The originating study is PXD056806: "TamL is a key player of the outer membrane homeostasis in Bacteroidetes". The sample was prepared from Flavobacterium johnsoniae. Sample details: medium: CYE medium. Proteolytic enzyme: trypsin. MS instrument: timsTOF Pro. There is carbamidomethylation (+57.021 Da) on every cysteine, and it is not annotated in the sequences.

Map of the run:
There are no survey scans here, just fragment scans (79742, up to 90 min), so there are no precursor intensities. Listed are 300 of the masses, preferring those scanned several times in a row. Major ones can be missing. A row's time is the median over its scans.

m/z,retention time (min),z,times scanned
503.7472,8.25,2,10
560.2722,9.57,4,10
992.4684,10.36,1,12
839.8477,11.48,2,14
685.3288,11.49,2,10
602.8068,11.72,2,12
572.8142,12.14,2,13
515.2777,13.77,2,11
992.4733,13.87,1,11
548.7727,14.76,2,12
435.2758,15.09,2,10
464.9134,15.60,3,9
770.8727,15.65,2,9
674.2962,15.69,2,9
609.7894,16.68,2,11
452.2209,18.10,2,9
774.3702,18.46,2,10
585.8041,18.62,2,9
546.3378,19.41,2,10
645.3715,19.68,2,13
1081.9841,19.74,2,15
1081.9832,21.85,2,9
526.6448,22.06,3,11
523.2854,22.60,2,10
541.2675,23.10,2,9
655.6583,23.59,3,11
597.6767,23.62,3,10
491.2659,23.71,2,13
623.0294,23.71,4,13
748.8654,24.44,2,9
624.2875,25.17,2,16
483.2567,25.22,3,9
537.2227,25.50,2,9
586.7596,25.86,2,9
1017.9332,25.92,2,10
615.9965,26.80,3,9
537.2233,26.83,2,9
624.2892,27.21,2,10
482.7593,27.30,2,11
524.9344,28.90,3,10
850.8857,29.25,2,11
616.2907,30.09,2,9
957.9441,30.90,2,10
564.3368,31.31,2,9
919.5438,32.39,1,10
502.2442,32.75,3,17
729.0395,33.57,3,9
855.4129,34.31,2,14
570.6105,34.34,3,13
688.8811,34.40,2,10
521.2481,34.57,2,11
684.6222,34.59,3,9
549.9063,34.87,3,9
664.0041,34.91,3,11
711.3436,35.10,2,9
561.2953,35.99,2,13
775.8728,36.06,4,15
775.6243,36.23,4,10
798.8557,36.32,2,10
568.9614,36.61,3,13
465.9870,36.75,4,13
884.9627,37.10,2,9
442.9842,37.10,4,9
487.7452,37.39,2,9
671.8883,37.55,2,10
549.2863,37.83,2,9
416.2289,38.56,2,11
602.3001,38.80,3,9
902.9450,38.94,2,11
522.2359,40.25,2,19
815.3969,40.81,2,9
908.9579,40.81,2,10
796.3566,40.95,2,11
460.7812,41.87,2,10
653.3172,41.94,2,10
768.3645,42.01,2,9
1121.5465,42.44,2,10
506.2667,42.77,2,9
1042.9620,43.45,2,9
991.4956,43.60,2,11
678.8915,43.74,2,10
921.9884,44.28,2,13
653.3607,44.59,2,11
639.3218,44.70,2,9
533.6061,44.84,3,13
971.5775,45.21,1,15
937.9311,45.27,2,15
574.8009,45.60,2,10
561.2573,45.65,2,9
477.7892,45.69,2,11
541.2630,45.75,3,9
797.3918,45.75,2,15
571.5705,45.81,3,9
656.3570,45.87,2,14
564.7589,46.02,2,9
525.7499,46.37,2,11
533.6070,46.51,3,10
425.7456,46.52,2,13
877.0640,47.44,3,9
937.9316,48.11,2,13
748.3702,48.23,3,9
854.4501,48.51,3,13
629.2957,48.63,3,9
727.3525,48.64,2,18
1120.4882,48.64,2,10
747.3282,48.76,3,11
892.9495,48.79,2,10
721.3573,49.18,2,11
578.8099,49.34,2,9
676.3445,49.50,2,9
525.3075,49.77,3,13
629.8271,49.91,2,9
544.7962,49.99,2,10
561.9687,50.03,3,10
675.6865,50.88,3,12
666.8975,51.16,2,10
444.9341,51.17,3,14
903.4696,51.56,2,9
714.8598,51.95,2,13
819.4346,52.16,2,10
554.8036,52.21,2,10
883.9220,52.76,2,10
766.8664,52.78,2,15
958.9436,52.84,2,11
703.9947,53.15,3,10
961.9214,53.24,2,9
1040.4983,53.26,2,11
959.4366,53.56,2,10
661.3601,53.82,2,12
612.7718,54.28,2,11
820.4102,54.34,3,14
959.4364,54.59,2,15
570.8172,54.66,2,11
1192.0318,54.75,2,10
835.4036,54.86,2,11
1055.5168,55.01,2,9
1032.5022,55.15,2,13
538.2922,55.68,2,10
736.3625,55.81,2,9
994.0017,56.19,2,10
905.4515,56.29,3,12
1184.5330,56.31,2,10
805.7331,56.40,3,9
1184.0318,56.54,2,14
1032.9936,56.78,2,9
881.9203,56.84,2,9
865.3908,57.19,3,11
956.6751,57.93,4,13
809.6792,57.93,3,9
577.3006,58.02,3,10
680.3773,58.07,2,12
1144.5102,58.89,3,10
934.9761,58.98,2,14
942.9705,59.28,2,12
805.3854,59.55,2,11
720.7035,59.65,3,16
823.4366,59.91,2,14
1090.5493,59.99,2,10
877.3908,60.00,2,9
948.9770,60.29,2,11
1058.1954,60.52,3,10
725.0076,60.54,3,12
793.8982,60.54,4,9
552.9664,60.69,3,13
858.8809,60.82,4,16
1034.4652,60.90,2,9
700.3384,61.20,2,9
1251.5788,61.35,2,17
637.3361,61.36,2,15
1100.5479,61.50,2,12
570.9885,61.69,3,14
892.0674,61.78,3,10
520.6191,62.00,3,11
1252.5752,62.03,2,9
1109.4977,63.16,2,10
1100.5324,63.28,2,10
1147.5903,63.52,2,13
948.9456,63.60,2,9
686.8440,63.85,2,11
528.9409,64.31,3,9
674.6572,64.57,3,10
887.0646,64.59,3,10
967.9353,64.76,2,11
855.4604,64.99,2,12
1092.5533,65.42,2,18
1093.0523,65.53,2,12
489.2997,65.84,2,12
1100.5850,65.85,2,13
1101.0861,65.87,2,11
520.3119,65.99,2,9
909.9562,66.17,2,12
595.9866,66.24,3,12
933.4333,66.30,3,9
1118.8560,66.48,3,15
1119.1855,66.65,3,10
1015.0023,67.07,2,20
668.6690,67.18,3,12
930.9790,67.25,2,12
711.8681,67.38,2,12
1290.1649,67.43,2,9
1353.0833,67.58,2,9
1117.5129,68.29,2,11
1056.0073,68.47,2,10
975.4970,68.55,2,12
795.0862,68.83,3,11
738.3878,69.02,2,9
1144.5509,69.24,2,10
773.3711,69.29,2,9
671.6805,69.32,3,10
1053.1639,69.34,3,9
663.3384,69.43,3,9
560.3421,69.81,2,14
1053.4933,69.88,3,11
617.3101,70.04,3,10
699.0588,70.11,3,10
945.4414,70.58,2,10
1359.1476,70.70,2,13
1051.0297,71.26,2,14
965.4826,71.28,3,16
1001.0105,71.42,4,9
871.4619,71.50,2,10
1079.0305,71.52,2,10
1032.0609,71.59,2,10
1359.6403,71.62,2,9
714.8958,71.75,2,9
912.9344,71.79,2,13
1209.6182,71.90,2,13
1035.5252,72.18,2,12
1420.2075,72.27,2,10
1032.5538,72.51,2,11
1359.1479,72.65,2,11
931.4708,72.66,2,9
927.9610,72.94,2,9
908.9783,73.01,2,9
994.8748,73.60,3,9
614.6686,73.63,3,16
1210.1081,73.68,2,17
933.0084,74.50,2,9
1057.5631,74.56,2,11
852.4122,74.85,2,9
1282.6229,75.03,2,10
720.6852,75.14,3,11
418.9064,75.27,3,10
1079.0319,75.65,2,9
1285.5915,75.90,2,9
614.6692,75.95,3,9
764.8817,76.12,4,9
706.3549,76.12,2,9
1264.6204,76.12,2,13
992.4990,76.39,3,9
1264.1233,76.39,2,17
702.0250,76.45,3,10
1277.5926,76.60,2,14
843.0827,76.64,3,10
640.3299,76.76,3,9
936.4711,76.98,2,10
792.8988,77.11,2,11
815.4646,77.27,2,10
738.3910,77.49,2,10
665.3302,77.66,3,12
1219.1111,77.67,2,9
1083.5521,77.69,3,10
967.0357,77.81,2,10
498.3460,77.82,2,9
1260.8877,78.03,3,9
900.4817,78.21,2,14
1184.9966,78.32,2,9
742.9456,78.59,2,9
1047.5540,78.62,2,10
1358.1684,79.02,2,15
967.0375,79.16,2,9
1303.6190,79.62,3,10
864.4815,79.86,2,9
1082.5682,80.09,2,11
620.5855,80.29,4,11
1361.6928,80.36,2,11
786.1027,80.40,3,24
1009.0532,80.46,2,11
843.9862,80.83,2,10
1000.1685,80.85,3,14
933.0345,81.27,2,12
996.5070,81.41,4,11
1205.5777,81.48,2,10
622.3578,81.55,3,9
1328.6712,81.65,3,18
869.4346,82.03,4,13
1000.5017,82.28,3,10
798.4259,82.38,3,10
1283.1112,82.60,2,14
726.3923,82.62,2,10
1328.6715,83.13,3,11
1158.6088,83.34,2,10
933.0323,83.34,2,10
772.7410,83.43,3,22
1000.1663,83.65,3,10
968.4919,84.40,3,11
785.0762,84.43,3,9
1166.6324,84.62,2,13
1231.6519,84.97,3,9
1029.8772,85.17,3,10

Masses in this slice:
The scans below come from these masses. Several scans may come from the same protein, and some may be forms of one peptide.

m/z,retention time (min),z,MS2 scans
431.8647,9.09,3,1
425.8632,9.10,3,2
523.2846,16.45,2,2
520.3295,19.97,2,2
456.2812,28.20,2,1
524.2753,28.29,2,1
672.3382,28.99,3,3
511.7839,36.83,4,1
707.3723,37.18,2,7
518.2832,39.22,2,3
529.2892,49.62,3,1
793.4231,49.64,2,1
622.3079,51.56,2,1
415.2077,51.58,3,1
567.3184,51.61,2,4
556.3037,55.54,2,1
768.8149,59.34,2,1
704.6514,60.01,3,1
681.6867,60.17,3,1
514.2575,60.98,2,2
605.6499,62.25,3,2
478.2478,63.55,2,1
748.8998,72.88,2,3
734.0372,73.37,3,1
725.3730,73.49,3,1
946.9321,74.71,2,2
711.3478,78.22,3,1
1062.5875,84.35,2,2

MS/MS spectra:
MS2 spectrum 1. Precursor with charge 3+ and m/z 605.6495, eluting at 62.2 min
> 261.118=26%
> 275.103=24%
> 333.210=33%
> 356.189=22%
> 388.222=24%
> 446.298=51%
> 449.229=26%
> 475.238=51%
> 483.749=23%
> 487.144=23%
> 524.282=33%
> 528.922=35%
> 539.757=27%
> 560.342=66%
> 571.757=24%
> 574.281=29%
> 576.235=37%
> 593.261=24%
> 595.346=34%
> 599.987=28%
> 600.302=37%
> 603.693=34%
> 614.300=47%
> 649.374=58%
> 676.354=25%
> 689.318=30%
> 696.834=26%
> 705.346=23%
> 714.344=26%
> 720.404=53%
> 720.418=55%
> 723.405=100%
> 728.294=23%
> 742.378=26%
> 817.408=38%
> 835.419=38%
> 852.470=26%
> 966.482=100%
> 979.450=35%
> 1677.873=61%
Peak annotations: 333.21 [y(3)], 446.30 [y(4)], 560.34 [y(5)], 723.41 [y(6)], 966.48 [y(8)], 483.75 [y(8)^2], 649.37 [b(5)], 720.40 [b(6)], 475.24 [y(8)-17^2], 539.76 [y(9)-17^2], 705.35 [y(12)-17^2]
Peptide call: FKLPYAEDQYNIVSK
ID confidence: near certain, 99%
From: Phosphoribosylformylglycinamidine synthase (purL, A5FAQ1)

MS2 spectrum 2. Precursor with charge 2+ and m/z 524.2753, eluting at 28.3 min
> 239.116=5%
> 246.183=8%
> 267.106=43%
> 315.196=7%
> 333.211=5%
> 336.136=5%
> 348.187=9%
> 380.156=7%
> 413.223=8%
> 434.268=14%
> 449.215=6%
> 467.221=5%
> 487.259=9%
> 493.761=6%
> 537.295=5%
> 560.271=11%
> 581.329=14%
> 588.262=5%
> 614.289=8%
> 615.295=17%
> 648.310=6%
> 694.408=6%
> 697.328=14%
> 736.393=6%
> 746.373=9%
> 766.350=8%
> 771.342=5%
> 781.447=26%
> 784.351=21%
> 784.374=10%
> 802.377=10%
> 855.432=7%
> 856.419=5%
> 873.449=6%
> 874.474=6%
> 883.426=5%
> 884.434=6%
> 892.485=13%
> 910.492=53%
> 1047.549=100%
Peak annotations: 246.18 [y(2)], 333.21 [y(3)], 434.27 [y(4)], 581.33 [y(5)], 694.41 [y(6)], 781.45 [y(7)], 910.49 [y(8)], 267.11 [b(2)], 467.22 [b(4)], 614.29 [b(5)], 802.38 [b(7)], 892.49 [y(8)-18], 336.14 [b(3)-18], 449.22 [b(4)-18], 697.33 [b(6)-18], 784.35 [b(7)-18], 883.43 [b(8)-18], 239.12 [a(2)], 1047.55 [prec], 884.43 [b(8)-18 iso1]
Peptide call: HESIFTSVK
ID confidence: near certain, 99%
From: Phosphoribosylformylglycinamidine synthase (purL, A5FAQ1)

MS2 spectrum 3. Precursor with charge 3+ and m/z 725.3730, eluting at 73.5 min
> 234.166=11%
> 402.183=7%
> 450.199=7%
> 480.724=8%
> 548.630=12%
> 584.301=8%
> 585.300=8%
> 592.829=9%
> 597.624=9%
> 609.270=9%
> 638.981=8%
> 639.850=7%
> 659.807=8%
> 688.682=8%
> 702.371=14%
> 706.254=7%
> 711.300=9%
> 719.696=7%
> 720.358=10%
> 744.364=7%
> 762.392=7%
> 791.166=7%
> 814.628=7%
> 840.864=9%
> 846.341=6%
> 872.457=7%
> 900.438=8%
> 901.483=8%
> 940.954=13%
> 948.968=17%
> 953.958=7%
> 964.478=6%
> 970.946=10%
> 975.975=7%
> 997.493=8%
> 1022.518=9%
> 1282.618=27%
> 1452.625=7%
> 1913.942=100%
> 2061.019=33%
Peak annotations: 584.30 [y(10)^2], 1282.62 [y(11)], 1913.94 [y(17)], 2061.02 [y(18)], 940.95 [b(17)^2], 948.97 [y(17)-17^2], 1022.52 [y(18)-17^2], 762.39 [b(7)-17], 719.70 [prec-17^3]
Peptide call: IFNGTFVIDGEEKETSLFK
ID confidence: very likely, 90%
From: Phosphoribosylformylglycinamidine synthase (purL, A5FAQ1)

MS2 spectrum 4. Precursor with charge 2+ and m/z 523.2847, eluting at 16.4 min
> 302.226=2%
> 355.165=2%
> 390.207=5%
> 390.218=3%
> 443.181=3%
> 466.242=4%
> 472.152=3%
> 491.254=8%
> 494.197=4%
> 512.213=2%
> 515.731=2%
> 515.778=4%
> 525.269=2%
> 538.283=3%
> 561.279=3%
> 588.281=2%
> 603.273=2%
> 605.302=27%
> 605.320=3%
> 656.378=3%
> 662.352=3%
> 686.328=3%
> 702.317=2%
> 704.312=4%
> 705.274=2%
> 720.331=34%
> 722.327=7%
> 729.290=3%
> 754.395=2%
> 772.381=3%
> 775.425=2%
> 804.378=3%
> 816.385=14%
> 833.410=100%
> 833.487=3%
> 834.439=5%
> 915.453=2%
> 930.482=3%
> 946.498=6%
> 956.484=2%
Peak annotations: 390.21 [y(3)], 491.25 [y(4)], 605.30 [y(5)], 720.33 [y(6)], 833.41 [y(7)], 946.50 [y(8)], 588.28 [y(5)-17], 702.32 [y(6)-18], 816.39 [y(7)-17], 538.28 [b(5)-17]
Peptide call: VIIDNTSQR
ID confidence: near certain, 99%
From: Zinc finger, SWIM domain protein (Fjoh_4732, A5FAP2)

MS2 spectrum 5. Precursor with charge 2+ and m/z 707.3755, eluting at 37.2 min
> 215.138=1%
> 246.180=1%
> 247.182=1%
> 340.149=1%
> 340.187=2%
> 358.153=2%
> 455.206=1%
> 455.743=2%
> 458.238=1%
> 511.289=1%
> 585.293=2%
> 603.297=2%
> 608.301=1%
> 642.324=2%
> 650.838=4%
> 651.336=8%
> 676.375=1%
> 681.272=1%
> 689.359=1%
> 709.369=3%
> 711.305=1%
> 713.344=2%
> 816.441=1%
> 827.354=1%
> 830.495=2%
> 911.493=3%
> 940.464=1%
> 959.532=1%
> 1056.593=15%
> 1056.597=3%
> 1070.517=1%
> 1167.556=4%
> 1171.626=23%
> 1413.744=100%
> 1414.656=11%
Peak annotations: 246.18 [y(2)], 830.50 [y(7)], 959.53 [y(8)], 1056.59 [y(9)], 1171.63 [y(10)], 650.84 [y(11)^2], 455.21 [b(4)], 940.46 [b(8)], 642.32 [y(11)-17^2], 340.15 [b(3)-18], 215.14 [a(2)], 1413.74 [prec]
Peptide call: IEDPEKEVEVVK
ID confidence: near certain, 98%
From: MFS transporter, FHS family, L-fucose permease (SAMN05444388_10234, A0A1M6XT79)

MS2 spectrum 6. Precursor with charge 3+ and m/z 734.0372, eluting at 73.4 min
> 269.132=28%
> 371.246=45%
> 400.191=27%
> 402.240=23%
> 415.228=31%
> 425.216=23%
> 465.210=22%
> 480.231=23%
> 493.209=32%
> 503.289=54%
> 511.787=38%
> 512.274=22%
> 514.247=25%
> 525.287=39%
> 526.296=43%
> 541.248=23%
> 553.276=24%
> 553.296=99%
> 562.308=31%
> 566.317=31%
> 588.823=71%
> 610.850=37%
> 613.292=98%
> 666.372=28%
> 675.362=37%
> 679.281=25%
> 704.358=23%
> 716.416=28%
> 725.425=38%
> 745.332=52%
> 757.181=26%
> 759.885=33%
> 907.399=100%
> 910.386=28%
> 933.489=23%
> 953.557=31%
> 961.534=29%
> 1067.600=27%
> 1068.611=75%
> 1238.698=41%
Peak annotations: 425.22 [y(3)], 613.29 [y(5)], 907.40 [y(7)], 553.28 [b(7)-18]
Peptide call: LAGGQGSLPLAGTAVYMTSYSR
ID confidence: toss-up, 60%
Lower-ranked matches: anything else [toss-up, 40%]
From: Phosphoribosylformylglycinamidine synthase (purL, A5FAQ1), if the peptide is right

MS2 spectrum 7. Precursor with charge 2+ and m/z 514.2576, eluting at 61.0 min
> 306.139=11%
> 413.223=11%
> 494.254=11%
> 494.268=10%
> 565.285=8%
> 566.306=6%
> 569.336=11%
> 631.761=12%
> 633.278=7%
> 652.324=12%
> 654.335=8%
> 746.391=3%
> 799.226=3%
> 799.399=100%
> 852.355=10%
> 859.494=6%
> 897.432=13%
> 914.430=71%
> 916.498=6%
Peak annotations: 494.27 [y(4)], 652.32 [y(6)], 799.40 [y(7)], 914.43 [y(8)]
Peptide call: IDFSAFAEK
ID confidence: near certain, 99%
From: Phosphoribosylformylglycinamidine synthase (purL, A5FAQ1)

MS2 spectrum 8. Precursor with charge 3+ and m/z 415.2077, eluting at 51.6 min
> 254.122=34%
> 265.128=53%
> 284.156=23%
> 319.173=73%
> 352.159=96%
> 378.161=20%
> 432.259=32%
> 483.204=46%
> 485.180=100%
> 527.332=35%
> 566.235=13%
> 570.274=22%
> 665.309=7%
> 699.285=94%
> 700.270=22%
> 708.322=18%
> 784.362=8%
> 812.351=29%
Peak annotations: 319.17 [y(3)], 432.26 [y(4)], 352.16 [b(3)], 483.20 [b(4)], 699.29 [b(6)], 812.35 [b(7)], 527.33 [y(5)-18], 566.24 [b(5)-18], 485.18 [int. HMTD]
Peptide call: DVHMTDLISGR
ID confidence: near certain, 99%
From: Phosphoribosylformylglycinamidine synthase (purL, A5FAQ1)

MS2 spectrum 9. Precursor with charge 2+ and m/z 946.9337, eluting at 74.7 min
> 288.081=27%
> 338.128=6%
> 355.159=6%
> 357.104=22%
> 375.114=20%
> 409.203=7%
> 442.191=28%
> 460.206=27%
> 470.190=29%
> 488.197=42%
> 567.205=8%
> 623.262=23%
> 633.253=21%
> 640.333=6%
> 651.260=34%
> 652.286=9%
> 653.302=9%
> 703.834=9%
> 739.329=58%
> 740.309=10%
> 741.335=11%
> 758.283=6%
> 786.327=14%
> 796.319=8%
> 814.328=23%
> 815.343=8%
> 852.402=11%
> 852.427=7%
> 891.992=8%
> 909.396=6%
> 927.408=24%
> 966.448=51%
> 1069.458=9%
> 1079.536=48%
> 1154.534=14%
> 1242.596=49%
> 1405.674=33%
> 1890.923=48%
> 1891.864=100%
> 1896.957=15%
Peak annotations: 409.20 [y(3)], 652.29 [y(5)], 739.33 [y(6)], 852.40 [y(7)], 966.45 [y(8)], 1079.54 [y(9)], 1242.60 [y(10)], 1405.67 [y(11)], 288.08 [b(3)], 375.11 [b(4)], 488.20 [b(5)], 651.26 [b(6)], 814.33 [b(7)], 927.41 [b(8)], 1154.53 [b(10)], 357.10 [b(4)-18], 470.19 [b(5)-18], 633.25 [b(6)-18], 796.32 [b(7)-18], 909.40 [b(8)-18], 460.21 [a(5)], 623.26 [a(6)], 786.33 [a(7)]
Peptide call: DGDSIYYINLSQDDFK
ID confidence: near certain, 99%
From: Phosphoribosylformylglycinamidine synthase (purL, A5FAQ1) (or a close relative)

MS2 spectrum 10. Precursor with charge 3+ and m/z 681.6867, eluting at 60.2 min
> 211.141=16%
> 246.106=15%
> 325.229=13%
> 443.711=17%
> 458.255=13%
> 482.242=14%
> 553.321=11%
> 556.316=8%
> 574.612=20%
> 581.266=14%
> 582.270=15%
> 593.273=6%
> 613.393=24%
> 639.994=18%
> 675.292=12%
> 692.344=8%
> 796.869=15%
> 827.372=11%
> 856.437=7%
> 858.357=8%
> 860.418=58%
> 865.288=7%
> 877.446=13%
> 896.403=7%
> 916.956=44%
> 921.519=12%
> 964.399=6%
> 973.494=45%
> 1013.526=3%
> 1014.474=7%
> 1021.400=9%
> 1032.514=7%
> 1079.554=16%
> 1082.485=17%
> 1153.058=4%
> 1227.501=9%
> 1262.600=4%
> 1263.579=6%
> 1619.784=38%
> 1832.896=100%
Peak annotations: 1014.47 [y(8)], 581.27 [y(9)^2], 1262.60 [y(10)], 860.42 [y(15)^2], 1832.90 [y(16)], 916.96 [y(16)^2], 973.49 [y(17)^2], 211.14 [b(2)], 246.11 [int. TGS]
Peptide call: PLITGSVLTFEHSENDRK
ID confidence: likely, 65%
Lower-ranked matches: anything else [long shot, 35%]
From: Phosphoribosylformylglycinamidine synthase (purL, A5FAQ1), if the peptide is right

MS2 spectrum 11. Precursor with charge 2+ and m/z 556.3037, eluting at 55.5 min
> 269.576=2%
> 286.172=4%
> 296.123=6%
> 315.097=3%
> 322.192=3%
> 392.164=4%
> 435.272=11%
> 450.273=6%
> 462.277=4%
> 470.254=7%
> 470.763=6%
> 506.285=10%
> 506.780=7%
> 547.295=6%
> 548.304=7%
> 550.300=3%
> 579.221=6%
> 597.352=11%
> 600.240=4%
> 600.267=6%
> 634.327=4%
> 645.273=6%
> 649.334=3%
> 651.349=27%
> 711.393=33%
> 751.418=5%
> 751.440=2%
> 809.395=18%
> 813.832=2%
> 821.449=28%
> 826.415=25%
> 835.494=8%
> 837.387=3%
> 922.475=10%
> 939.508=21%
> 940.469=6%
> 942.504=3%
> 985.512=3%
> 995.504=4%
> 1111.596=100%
Peak annotations: 597.35 [y(4)], 711.39 [y(5)], 826.42 [y(6)], 939.51 [y(7)], 470.25 [y(7)^2], 286.17 [b(3)], 809.40 [b(7)], 922.48 [y(7)-17], 547.30 [prec-18^2], 1111.60 [prec]
Peptide call: TALDNFFKR
ID confidence: very likely, 90%
From: Phosphoribosylformylglycinamidine synthase (purL, A5FAQ1)

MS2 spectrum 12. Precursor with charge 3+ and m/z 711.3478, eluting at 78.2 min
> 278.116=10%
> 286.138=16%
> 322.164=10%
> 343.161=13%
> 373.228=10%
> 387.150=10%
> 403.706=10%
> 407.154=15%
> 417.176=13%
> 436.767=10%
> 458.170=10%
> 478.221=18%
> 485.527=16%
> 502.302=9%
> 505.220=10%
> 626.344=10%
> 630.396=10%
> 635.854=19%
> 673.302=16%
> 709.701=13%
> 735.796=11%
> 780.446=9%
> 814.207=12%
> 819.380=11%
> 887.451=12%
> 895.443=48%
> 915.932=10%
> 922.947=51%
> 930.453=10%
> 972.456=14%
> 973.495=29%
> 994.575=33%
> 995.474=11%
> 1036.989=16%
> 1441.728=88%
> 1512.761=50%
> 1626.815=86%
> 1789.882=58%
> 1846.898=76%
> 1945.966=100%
Peak annotations: 502.30 [y(4)], 630.40 [y(5)], 1441.73 [y(12)], 1512.76 [y(13)], 1626.82 [y(14)], 1789.88 [y(15)], 895.44 [y(15)^2], 1846.90 [y(16)], 1945.97 [y(17)], 973.50 [y(17)^2], 286.14 [b(3)], 343.16 [b(4)], 626.34 [y(10)-18^2], 673.30 [b(7)-18], 278.12 [int. YN]
Peptide call: ADVGYNAGDFESYLKDVLR
ID confidence: very likely, 90%
From: Phosphoribosylformylglycinamidine synthase (purL, A5FAQ1)

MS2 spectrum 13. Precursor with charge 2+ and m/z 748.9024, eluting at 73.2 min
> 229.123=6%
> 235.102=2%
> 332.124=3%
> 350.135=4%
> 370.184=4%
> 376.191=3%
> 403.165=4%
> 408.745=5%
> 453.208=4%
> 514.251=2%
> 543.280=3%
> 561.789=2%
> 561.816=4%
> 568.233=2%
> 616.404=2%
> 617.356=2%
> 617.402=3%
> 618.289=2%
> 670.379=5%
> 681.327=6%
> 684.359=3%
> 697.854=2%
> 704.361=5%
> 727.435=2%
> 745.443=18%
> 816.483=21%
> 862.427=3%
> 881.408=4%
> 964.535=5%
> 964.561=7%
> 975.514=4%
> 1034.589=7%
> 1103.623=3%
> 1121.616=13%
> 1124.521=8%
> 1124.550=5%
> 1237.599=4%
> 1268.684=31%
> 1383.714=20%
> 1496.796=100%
Compared with scan 7, this peptide measures about 469.29 Da heavier. Shifted by that mass: scan 7's y(6) to 1121.62 (y(10) here), y(7) to 1268.68 (y(11) here), y(8) to 1383.71 (y(12) here).
Peak annotations: 616.40 [y(5)], 745.44 [y(6)], 816.48 [y(7)], 408.75 [y(7)^2], 1034.59 [y(9)], 1121.62 [y(10)], 1268.68 [y(11)], 1383.71 [y(12)], 229.12 [b(2)], 376.19 [b(3)], 681.33 [b(6)], 881.41 [b(8)], 1124.52 [b(10)], 1237.60 [b(11)], 727.44 [y(6)-18], 1103.62 [y(10)-18], 1496.80 [prec], 332.12 [int. DFS-18], 350.14 [int. DFS]
Peptide call: IDFSAFAEKDLLK
ID confidence: near certain, 99%
From: Phosphoribosylformylglycinamidine synthase (purL, A5FAQ1)

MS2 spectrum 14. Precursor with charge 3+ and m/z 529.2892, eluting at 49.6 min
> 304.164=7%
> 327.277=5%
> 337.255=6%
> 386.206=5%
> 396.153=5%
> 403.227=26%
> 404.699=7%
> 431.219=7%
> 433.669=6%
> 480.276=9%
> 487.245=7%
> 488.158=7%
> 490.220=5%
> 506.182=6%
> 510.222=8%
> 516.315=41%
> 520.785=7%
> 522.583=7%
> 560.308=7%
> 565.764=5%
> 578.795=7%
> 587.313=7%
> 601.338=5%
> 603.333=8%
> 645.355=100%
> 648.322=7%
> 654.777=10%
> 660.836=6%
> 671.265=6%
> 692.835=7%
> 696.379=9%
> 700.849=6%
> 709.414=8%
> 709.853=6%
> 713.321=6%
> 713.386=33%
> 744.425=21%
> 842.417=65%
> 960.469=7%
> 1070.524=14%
Peak annotations: 304.16 [y(2)], 403.23 [y(3)], 516.32 [y(4)], 645.36 [y(5)], 744.43 [y(6)], 713.39 [b(6)], 842.42 [b(7)], 1070.52 [b(9)], 386.21 [y(3)-17], 337.26 [b(3)-18], 327.28 [a(3)]
Peptide call: KLIDNEEVEIVER
ID confidence: near certain, 99%
From: Zinc finger, SWIM domain protein (Fjoh_4732, A5FAP2)

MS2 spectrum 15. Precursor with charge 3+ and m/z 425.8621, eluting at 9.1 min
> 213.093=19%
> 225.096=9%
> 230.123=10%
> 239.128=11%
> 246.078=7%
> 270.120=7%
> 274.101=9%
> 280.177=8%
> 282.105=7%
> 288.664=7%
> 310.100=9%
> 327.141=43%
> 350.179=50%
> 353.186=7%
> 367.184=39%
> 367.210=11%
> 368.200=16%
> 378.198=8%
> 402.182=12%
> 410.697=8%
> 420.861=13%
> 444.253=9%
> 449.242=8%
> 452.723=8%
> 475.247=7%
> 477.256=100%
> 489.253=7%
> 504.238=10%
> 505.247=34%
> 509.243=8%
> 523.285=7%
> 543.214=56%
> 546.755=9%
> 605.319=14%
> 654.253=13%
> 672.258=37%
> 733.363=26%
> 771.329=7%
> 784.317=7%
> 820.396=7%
Peak annotations: 270.12 [y(3)], 327.14 [y(4)], 543.21 [y(6)], 672.26 [y(7)], 771.33 [y(8)], 368.20 [b(4)], 505.25 [b(5)], 733.36 [b(7)], 367.18 [b(7)^2], 820.40 [b(8)], 410.70 [b(8)^2], 654.25 [y(7)-18], 350.18 [b(4)-18], 402.18 [b(8)-17^2], 477.26 [a(5)], 274.10 [int. SEG]
Peptide call: QGIS(-h2o)HVESEGGGH
ID confidence: likely, 80%
Lower-ranked matches: anything else [long shot, 20%]
From: MFS transporter, FHS family, L-fucose permease (SAMN05444388_10234, A0A1M6XT79), if the peptide is right

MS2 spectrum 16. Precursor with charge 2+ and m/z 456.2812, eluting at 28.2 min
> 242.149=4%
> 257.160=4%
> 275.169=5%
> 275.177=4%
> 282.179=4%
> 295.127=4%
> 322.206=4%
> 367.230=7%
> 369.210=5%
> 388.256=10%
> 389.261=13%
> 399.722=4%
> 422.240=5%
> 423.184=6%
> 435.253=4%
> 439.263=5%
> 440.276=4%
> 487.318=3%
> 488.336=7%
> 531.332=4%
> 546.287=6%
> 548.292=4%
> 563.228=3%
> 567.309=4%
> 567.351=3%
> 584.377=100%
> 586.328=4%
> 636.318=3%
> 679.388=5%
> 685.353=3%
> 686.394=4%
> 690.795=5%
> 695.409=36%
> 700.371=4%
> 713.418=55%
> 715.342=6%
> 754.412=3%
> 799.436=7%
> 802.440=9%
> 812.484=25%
Peak annotations: 275.17 [y(2)], 388.26 [y(3)], 487.32 [y(4)], 584.38 [y(5)], 713.42 [y(6)], 812.48 [y(7)], 257.16 [y(2)-18], 567.35 [y(5)-17], 695.41 [y(6)-18], 242.15 [int. LQ]
Peptide call: VVEPVLQK
ID confidence: near certain, 99%
From: Phosphoribosylformylglycinamidine synthase (purL, A5FAQ1)

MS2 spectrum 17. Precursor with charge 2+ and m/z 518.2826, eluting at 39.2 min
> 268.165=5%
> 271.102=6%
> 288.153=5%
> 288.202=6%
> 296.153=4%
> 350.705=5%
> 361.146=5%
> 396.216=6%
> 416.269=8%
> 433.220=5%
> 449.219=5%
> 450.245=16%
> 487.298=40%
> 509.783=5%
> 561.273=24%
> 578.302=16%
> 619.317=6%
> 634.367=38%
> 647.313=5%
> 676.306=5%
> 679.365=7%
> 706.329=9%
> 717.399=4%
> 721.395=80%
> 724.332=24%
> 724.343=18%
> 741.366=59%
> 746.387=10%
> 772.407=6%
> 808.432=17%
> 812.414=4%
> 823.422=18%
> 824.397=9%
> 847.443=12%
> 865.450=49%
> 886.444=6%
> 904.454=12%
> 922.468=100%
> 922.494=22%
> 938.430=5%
Peak annotations: 288.20 [y(2)], 487.30 [y(4)], 634.37 [y(5)], 721.40 [y(6)], 808.43 [y(7)], 865.45 [y(8)], 922.47 [y(9)], 847.44 [y(8)-18], 904.45 [y(9)-18]
Peptide call: LGGSSFAQIR
ID confidence: near certain, 99%
From: Phosphoribosylformylglycinamidine synthase (purL, A5FAQ1)

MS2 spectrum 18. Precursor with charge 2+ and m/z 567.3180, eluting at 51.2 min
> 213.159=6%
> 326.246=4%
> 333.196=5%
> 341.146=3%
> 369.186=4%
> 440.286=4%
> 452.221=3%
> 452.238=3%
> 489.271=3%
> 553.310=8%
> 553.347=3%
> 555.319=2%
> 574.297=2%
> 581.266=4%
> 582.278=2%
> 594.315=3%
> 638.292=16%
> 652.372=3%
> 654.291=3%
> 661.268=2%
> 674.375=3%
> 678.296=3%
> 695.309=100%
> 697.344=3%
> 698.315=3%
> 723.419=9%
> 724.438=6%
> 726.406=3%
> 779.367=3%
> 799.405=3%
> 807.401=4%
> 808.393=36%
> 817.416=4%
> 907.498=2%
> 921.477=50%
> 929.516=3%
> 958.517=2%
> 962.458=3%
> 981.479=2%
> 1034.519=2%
Peak annotations: 452.22 [y(3)], 581.27 [y(4)], 638.29 [y(5)], 695.31 [y(6)], 808.39 [y(7)], 921.48 [y(8)], 213.16 [b(2)], 326.25 [b(3)], 452.24 [y(8)-18^2]
Peptide call: IVILGGENYR
ID confidence: near certain, 99%
From: Phosphoribosylformylglycinamidine synthase (purL, A5FAQ1)

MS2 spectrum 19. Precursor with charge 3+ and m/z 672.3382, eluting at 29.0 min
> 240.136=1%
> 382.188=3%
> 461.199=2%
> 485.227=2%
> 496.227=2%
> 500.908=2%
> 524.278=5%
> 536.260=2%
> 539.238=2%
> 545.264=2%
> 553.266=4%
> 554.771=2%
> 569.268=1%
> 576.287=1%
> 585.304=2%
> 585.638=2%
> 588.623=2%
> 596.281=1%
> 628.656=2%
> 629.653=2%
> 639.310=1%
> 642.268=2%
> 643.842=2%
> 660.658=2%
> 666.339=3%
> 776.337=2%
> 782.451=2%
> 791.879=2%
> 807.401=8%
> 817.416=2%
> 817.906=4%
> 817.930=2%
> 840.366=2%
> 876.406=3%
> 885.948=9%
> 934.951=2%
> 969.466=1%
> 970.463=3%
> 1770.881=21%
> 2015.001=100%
Peak annotations: 524.28 [y(9)^2], 817.42 [y(14)^2], 1770.88 [y(15)], 885.95 [y(15)^2], 628.66 [y(16)^3], 382.19 [b(3)], 496.23 [b(4)], 840.37 [b(7)], 553.27 [b(9)^2], 934.95 [b(16)^2], 643.84 [y(11)-17^2], 876.41 [b(15)-18^2], 666.34 [prec-18^3], 2015.00 [prec]
Peptide call: MLHNESQKHESIFTSVK
ID confidence: very likely, 90%
From: Phosphoribosylformylglycinamidine synthase (purL, A5FAQ1)

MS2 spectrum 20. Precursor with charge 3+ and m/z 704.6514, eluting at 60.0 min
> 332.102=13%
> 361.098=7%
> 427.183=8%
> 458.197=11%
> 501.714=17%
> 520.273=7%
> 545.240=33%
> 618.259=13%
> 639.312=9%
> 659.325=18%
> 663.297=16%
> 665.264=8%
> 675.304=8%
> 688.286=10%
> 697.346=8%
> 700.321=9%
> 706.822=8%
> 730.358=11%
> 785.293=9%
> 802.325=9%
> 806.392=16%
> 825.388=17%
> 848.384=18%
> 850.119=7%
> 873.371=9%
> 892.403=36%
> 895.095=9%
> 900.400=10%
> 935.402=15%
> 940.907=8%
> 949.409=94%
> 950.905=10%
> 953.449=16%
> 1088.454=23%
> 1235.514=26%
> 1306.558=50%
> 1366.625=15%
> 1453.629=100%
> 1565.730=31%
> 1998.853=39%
Peak annotations: 688.29 [y(5)], 802.33 [y(6)], 873.37 [y(7)], 1088.45 [y(9)], 1235.51 [y(10)], 618.26 [y(10)^2], 1306.56 [y(11)], 1453.63 [y(12)], 848.38 [y(14)^2], 949.41 [y(16)^2], 1998.85 [y(17)], 659.33 [b(6)], 806.39 [b(7)], 785.29 [y(6)-17]
Peptide call: LTDSEIFAFSQANSEHCR
ID confidence: near certain, 99%
From: Phosphoribosylformylglycinamidine synthase (purL, A5FAQ1)

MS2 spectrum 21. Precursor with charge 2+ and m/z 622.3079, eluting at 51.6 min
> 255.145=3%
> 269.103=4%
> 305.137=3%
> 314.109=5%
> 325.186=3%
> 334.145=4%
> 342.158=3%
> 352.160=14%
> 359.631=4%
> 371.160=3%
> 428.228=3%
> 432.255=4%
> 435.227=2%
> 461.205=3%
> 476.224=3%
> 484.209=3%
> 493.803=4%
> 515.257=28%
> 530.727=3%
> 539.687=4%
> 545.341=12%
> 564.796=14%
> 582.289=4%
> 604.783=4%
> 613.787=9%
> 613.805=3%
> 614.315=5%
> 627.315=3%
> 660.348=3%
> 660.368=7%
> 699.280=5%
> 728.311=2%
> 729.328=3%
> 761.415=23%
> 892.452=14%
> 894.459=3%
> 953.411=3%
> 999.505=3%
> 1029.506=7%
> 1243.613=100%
Same neutral mass as scan 8, in a different charge state and at about the same time. The peaks in common include scan 8's b(3), b(6) and y(4).
Peak annotations: 432.26 [y(4)], 545.34 [y(5)], 660.37 [y(6)], 761.42 [y(7)], 892.45 [y(8)], 1029.51 [y(9)], 515.26 [y(9)^2], 564.80 [y(10)^2], 352.16 [b(3)], 699.28 [b(6)], 334.15 [b(3)-18], 613.79 [prec-17^2], 1243.61 [prec], 461.21 [int. MTDL]
Peptide call: DVHMTDLISGR
ID confidence: near certain, 99%
From: Phosphoribosylformylglycinamidine synthase (purL, A5FAQ1)

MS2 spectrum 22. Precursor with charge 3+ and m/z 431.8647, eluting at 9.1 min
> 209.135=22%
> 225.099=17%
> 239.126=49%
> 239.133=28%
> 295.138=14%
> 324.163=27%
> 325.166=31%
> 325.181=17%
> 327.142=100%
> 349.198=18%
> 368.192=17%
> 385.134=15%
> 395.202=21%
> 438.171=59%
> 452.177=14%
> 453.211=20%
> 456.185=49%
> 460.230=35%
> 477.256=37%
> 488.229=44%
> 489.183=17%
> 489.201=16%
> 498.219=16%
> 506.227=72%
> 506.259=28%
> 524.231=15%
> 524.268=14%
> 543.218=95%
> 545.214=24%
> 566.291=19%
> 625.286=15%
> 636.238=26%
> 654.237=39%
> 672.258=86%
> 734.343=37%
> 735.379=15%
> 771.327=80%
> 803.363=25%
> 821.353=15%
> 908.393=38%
Peak annotations: 327.14 [y(4)], 456.19 [y(5)], 543.22 [y(6)], 672.26 [y(7)], 771.33 [y(8)], 908.39 [y(9)], 498.22 [y(10)^2], 438.17 [y(5)-18], 489.20 [y(10)-18^2], 368.19 [b(4)-18], 734.34 [b(7)-17], 225.10 [int. SH], 395.20 [int. GISH], 453.21 [int. SHVE]
Peptide call: QGISHVESEGGGH
ID confidence: near certain, 99%
From: MFS transporter, FHS family, L-fucose permease (SAMN05444388_10234, A0A1M6XT79)

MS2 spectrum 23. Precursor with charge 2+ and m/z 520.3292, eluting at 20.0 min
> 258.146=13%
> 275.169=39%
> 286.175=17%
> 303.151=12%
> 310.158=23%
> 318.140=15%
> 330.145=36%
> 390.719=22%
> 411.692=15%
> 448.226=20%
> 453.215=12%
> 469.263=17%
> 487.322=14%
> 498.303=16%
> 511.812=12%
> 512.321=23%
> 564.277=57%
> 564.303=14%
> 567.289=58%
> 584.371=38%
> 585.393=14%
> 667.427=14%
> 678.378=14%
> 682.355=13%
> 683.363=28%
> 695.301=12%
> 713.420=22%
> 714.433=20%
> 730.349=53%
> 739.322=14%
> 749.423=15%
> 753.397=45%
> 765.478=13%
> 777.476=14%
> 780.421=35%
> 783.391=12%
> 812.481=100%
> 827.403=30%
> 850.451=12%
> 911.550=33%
Compared with scan 16, this peptide measures about 128.10 Da heavier. Shared peaks include scan 16's y(2), y(4), y(5), y(6) and y(7).
Peak annotations: 275.17 [y(2)], 487.32 [y(4)], 584.37 [y(5)], 713.42 [y(6)], 812.48 [y(7)], 911.55 [y(8)], 765.48 [b(7)], 258.15 [y(2)-17], 511.81 [prec-17^2]
Peptide call: KVVEPVLQK
ID confidence: near certain, 99%
From: Phosphoribosylformylglycinamidine synthase (purL, A5FAQ1)

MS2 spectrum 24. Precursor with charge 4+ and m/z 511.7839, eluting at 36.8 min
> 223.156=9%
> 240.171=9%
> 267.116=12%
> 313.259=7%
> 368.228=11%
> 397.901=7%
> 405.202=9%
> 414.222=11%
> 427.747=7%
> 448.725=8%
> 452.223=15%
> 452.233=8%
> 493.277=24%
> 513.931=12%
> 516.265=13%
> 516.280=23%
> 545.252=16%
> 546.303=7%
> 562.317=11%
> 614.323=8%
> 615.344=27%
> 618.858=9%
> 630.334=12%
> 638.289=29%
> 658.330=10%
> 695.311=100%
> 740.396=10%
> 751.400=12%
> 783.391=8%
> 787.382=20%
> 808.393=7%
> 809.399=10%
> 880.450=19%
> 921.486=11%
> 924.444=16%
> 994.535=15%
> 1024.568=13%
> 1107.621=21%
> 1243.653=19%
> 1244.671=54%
Relative to scan 18, the neutral mass is about 910.49 Da heavier. The peaks in common include scan 18's y(3), y(5), y(6), y(7) and y(8).
Peak annotations: 452.22 [y(3)], 638.29 [y(5)], 695.31 [y(6)], 808.39 [y(7)], 921.49 [y(8)], 783.39 [b(7)], 1024.57 [b(9)], 562.32 [b(10)^2], 618.86 [b(11)^2], 452.23 [y(8)-18^2], 1244.67 [y(11)-17], 240.17 [b(2)-17]
Peptide call: KKPQEGDKIVILGGENYR
ID confidence: very likely, 90%
From: Phosphoribosylformylglycinamidine synthase (purL, A5FAQ1)

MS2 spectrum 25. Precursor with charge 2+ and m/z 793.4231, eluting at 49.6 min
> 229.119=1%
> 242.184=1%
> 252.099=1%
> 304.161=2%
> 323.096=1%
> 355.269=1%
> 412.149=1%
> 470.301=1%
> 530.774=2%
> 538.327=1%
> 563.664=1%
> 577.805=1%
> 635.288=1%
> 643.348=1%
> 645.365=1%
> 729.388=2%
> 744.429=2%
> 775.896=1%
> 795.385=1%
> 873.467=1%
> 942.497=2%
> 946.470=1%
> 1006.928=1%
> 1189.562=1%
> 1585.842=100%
Same neutral mass as scan 14, at another charge and at about the same time. Recurring here: that scan's y(2), y(5) and y(6).
Peak annotations: 304.16 [y(2)], 645.37 [y(5)], 744.43 [y(6)], 873.47 [y(7)], 729.39 [y(12)^2], 242.18 [b(2)], 355.27 [b(3)], 470.30 [b(4)], 1585.84 [prec]
Peptide call: KLIDNEEVEIVER
ID confidence: very likely, 90%
From: Zinc finger, SWIM domain protein (Fjoh_4732, A5FAP2)

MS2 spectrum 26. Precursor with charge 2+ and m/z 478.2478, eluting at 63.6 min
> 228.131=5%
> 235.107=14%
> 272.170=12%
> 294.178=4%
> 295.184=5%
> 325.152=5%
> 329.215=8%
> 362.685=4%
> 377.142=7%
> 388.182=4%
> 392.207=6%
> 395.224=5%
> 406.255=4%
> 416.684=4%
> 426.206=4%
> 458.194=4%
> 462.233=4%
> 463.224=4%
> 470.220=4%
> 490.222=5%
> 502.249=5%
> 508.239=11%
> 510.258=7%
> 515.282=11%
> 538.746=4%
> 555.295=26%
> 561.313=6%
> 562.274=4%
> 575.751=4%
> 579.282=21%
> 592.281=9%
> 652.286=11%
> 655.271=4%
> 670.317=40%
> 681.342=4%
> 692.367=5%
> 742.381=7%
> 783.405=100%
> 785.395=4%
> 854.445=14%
Relative to scan 11, this peptide measures about 156.11 Da lighter. Shifted by that mass, divided by the ion's charge: that scan's y(5) to 555.30 (y(4) here), y(6) to 670.32 (y(5) here), y(7) to 783.41 (y(6) here), y(7)^2 to 392.21 (y(6)^2 here).
Peak annotations: 294.18 [y(2)], 555.30 [y(4)], 670.32 [y(5)], 783.41 [y(6)], 392.21 [y(6)^2], 854.45 [y(7)]
Peptide call: TALDNFFK
ID confidence: near certain, 99%
From: Phosphoribosylformylglycinamidine synthase (purL, A5FAQ1)

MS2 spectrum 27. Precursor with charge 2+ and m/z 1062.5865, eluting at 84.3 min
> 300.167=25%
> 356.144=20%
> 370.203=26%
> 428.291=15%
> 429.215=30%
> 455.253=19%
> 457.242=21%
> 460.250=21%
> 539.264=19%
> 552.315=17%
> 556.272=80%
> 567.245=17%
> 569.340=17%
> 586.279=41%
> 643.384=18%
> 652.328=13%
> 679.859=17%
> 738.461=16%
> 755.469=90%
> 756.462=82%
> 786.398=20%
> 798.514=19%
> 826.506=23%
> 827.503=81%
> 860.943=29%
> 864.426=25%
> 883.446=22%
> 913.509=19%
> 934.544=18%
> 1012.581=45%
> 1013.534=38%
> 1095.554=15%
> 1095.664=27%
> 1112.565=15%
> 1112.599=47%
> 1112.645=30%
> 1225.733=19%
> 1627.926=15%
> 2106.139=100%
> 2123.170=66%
Peak annotations: 755.47 [y(7)], 826.51 [y(8)], 1012.58 [y(9)], 913.51 [y(17)^2], 370.20 [b(4)], 586.28 [b(6)], 786.40 [b(8)], 1013.53 [b(10)], 1112.60 [b(11)], 1095.55 [b(11)-17]
Peptide call: NAIAESLSNLVWAPIIN(deam)GLK
ID confidence: long shot, 35%
Lower-ranked matches: anything else [likely, 65%]
From: Phosphoribosylformylglycinamidine synthase (purL, A5FAQ1), if the peptide is right

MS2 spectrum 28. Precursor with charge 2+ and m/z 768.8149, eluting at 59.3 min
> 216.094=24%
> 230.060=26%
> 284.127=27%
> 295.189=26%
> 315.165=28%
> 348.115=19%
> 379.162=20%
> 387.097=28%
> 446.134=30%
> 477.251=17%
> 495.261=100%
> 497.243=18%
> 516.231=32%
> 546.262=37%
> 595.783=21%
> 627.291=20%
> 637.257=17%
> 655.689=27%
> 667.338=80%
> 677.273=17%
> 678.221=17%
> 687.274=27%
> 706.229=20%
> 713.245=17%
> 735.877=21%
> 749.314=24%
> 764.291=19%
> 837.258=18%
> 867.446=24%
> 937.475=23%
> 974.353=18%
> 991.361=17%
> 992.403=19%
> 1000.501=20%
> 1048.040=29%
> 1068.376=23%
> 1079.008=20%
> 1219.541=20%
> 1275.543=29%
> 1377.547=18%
Peak annotations: 495.26 [y(4)], 667.34 [y(6)], 1000.50 [y(8)], 1275.54 [y(10)], 315.17 [y(3)-17]
Peptide call: CTCDWFTAYQGK
ID confidence: very likely, 90%
From: Zinc finger, SWIM domain protein (Fjoh_4732, A5FAP2)

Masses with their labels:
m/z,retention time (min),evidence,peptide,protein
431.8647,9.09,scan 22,QGISHVESEGGGH,"MFS transporter, FHS family, L-fucose permease (A0A1M6XT79)"
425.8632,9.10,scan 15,QGIS(-h2o)HVESEGGGH (uncertain),"MFS transporter, FHS family, L-fucose permease (A0A1M6XT79), if the peptide is right"
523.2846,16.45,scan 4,VIIDNTSQR,"Zinc finger, SWIM domain protein (A5FAP2)"
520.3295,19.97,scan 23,KVVEPVLQK,purL
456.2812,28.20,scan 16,VVEPVLQK,purL
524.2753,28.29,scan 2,HESIFTSVK,purL
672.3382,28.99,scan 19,MLHNESQKHESIFTSVK,purL
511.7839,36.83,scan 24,KKPQEGDKIVILGGENYR,purL
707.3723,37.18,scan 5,IEDPEKEVEVVK,"MFS transporter, FHS family, L-fucose permease (A0A1M6XT79)"
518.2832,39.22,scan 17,LGGSSFAQIR,purL
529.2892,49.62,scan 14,KLIDNEEVEIVER,"Zinc finger, SWIM domain protein (A5FAP2)"
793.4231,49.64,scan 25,KLIDNEEVEIVER,"Zinc finger, SWIM domain protein (A5FAP2)"
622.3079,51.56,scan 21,DVHMTDLISGR,purL
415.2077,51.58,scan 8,DVHMTDLISGR,purL
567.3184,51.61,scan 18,IVILGGENYR,purL
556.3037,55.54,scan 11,TALDNFFKR,purL
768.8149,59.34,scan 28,CTCDWFTAYQGK,"Zinc finger, SWIM domain protein (A5FAP2)"
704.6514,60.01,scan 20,LTDSEIFAFSQANSEHCR,purL
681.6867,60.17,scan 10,PLITGSVLTFEHSENDRK (uncertain),"purL, if the peptide is right"
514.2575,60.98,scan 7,IDFSAFAEK,purL
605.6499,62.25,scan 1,FKLPYAEDQYNIVSK,purL
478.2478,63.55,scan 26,TALDNFFK,purL
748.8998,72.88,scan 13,IDFSAFAEKDLLK,purL
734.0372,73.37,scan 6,LAGGQGSLPLAGTAVYMTSYSR (uncertain),"purL, if the peptide is right"
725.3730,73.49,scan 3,IFNGTFVIDGEEKETSLFK,purL
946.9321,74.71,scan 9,DGDSIYYINLSQDDFK,purL (or a close relative)
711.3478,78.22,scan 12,ADVGYNAGDFESYLKDVLR,purL
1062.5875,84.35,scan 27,NAIAESLSNLVWAPIIN(deam)GLK (only a guess),"purL, if the peptide is right"

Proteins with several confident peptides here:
- Scans 1, 2, 3, 7, 8, 9, 11, 12, 13, 16, 17, 18, 19, 20, 21, 23, 24 and 26: 17 peptides of Phosphoribosylformylglycinamidine synthase (purL, A5FAQ1). These scans cover residues 152-169, 172-190, 377-394, 570-588, 755-789, 850-862, 1000-1010, 1049-1057, 1088-1104 and 1132-1146 of its 1217 residues. 1 of the peptides could also come from a close relative. Scans 6, 10 and 27 may belong here too.
- Scans 4, 14, 25 and 28: 3 peptides of Zinc finger, SWIM domain protein (Fjoh_4732, A5FAP2). These scans cover residues 377-389 and 407-427 of its 442 residues.
- Scans 5 and 22: 2 peptides of MFS transporter, FHS family, L-fucose permease (SAMN05444388_10234, A0A1M6XT79). These scans cover residues 207-218 and 476-488 of its 488 residues. Scan 15 may belong here too.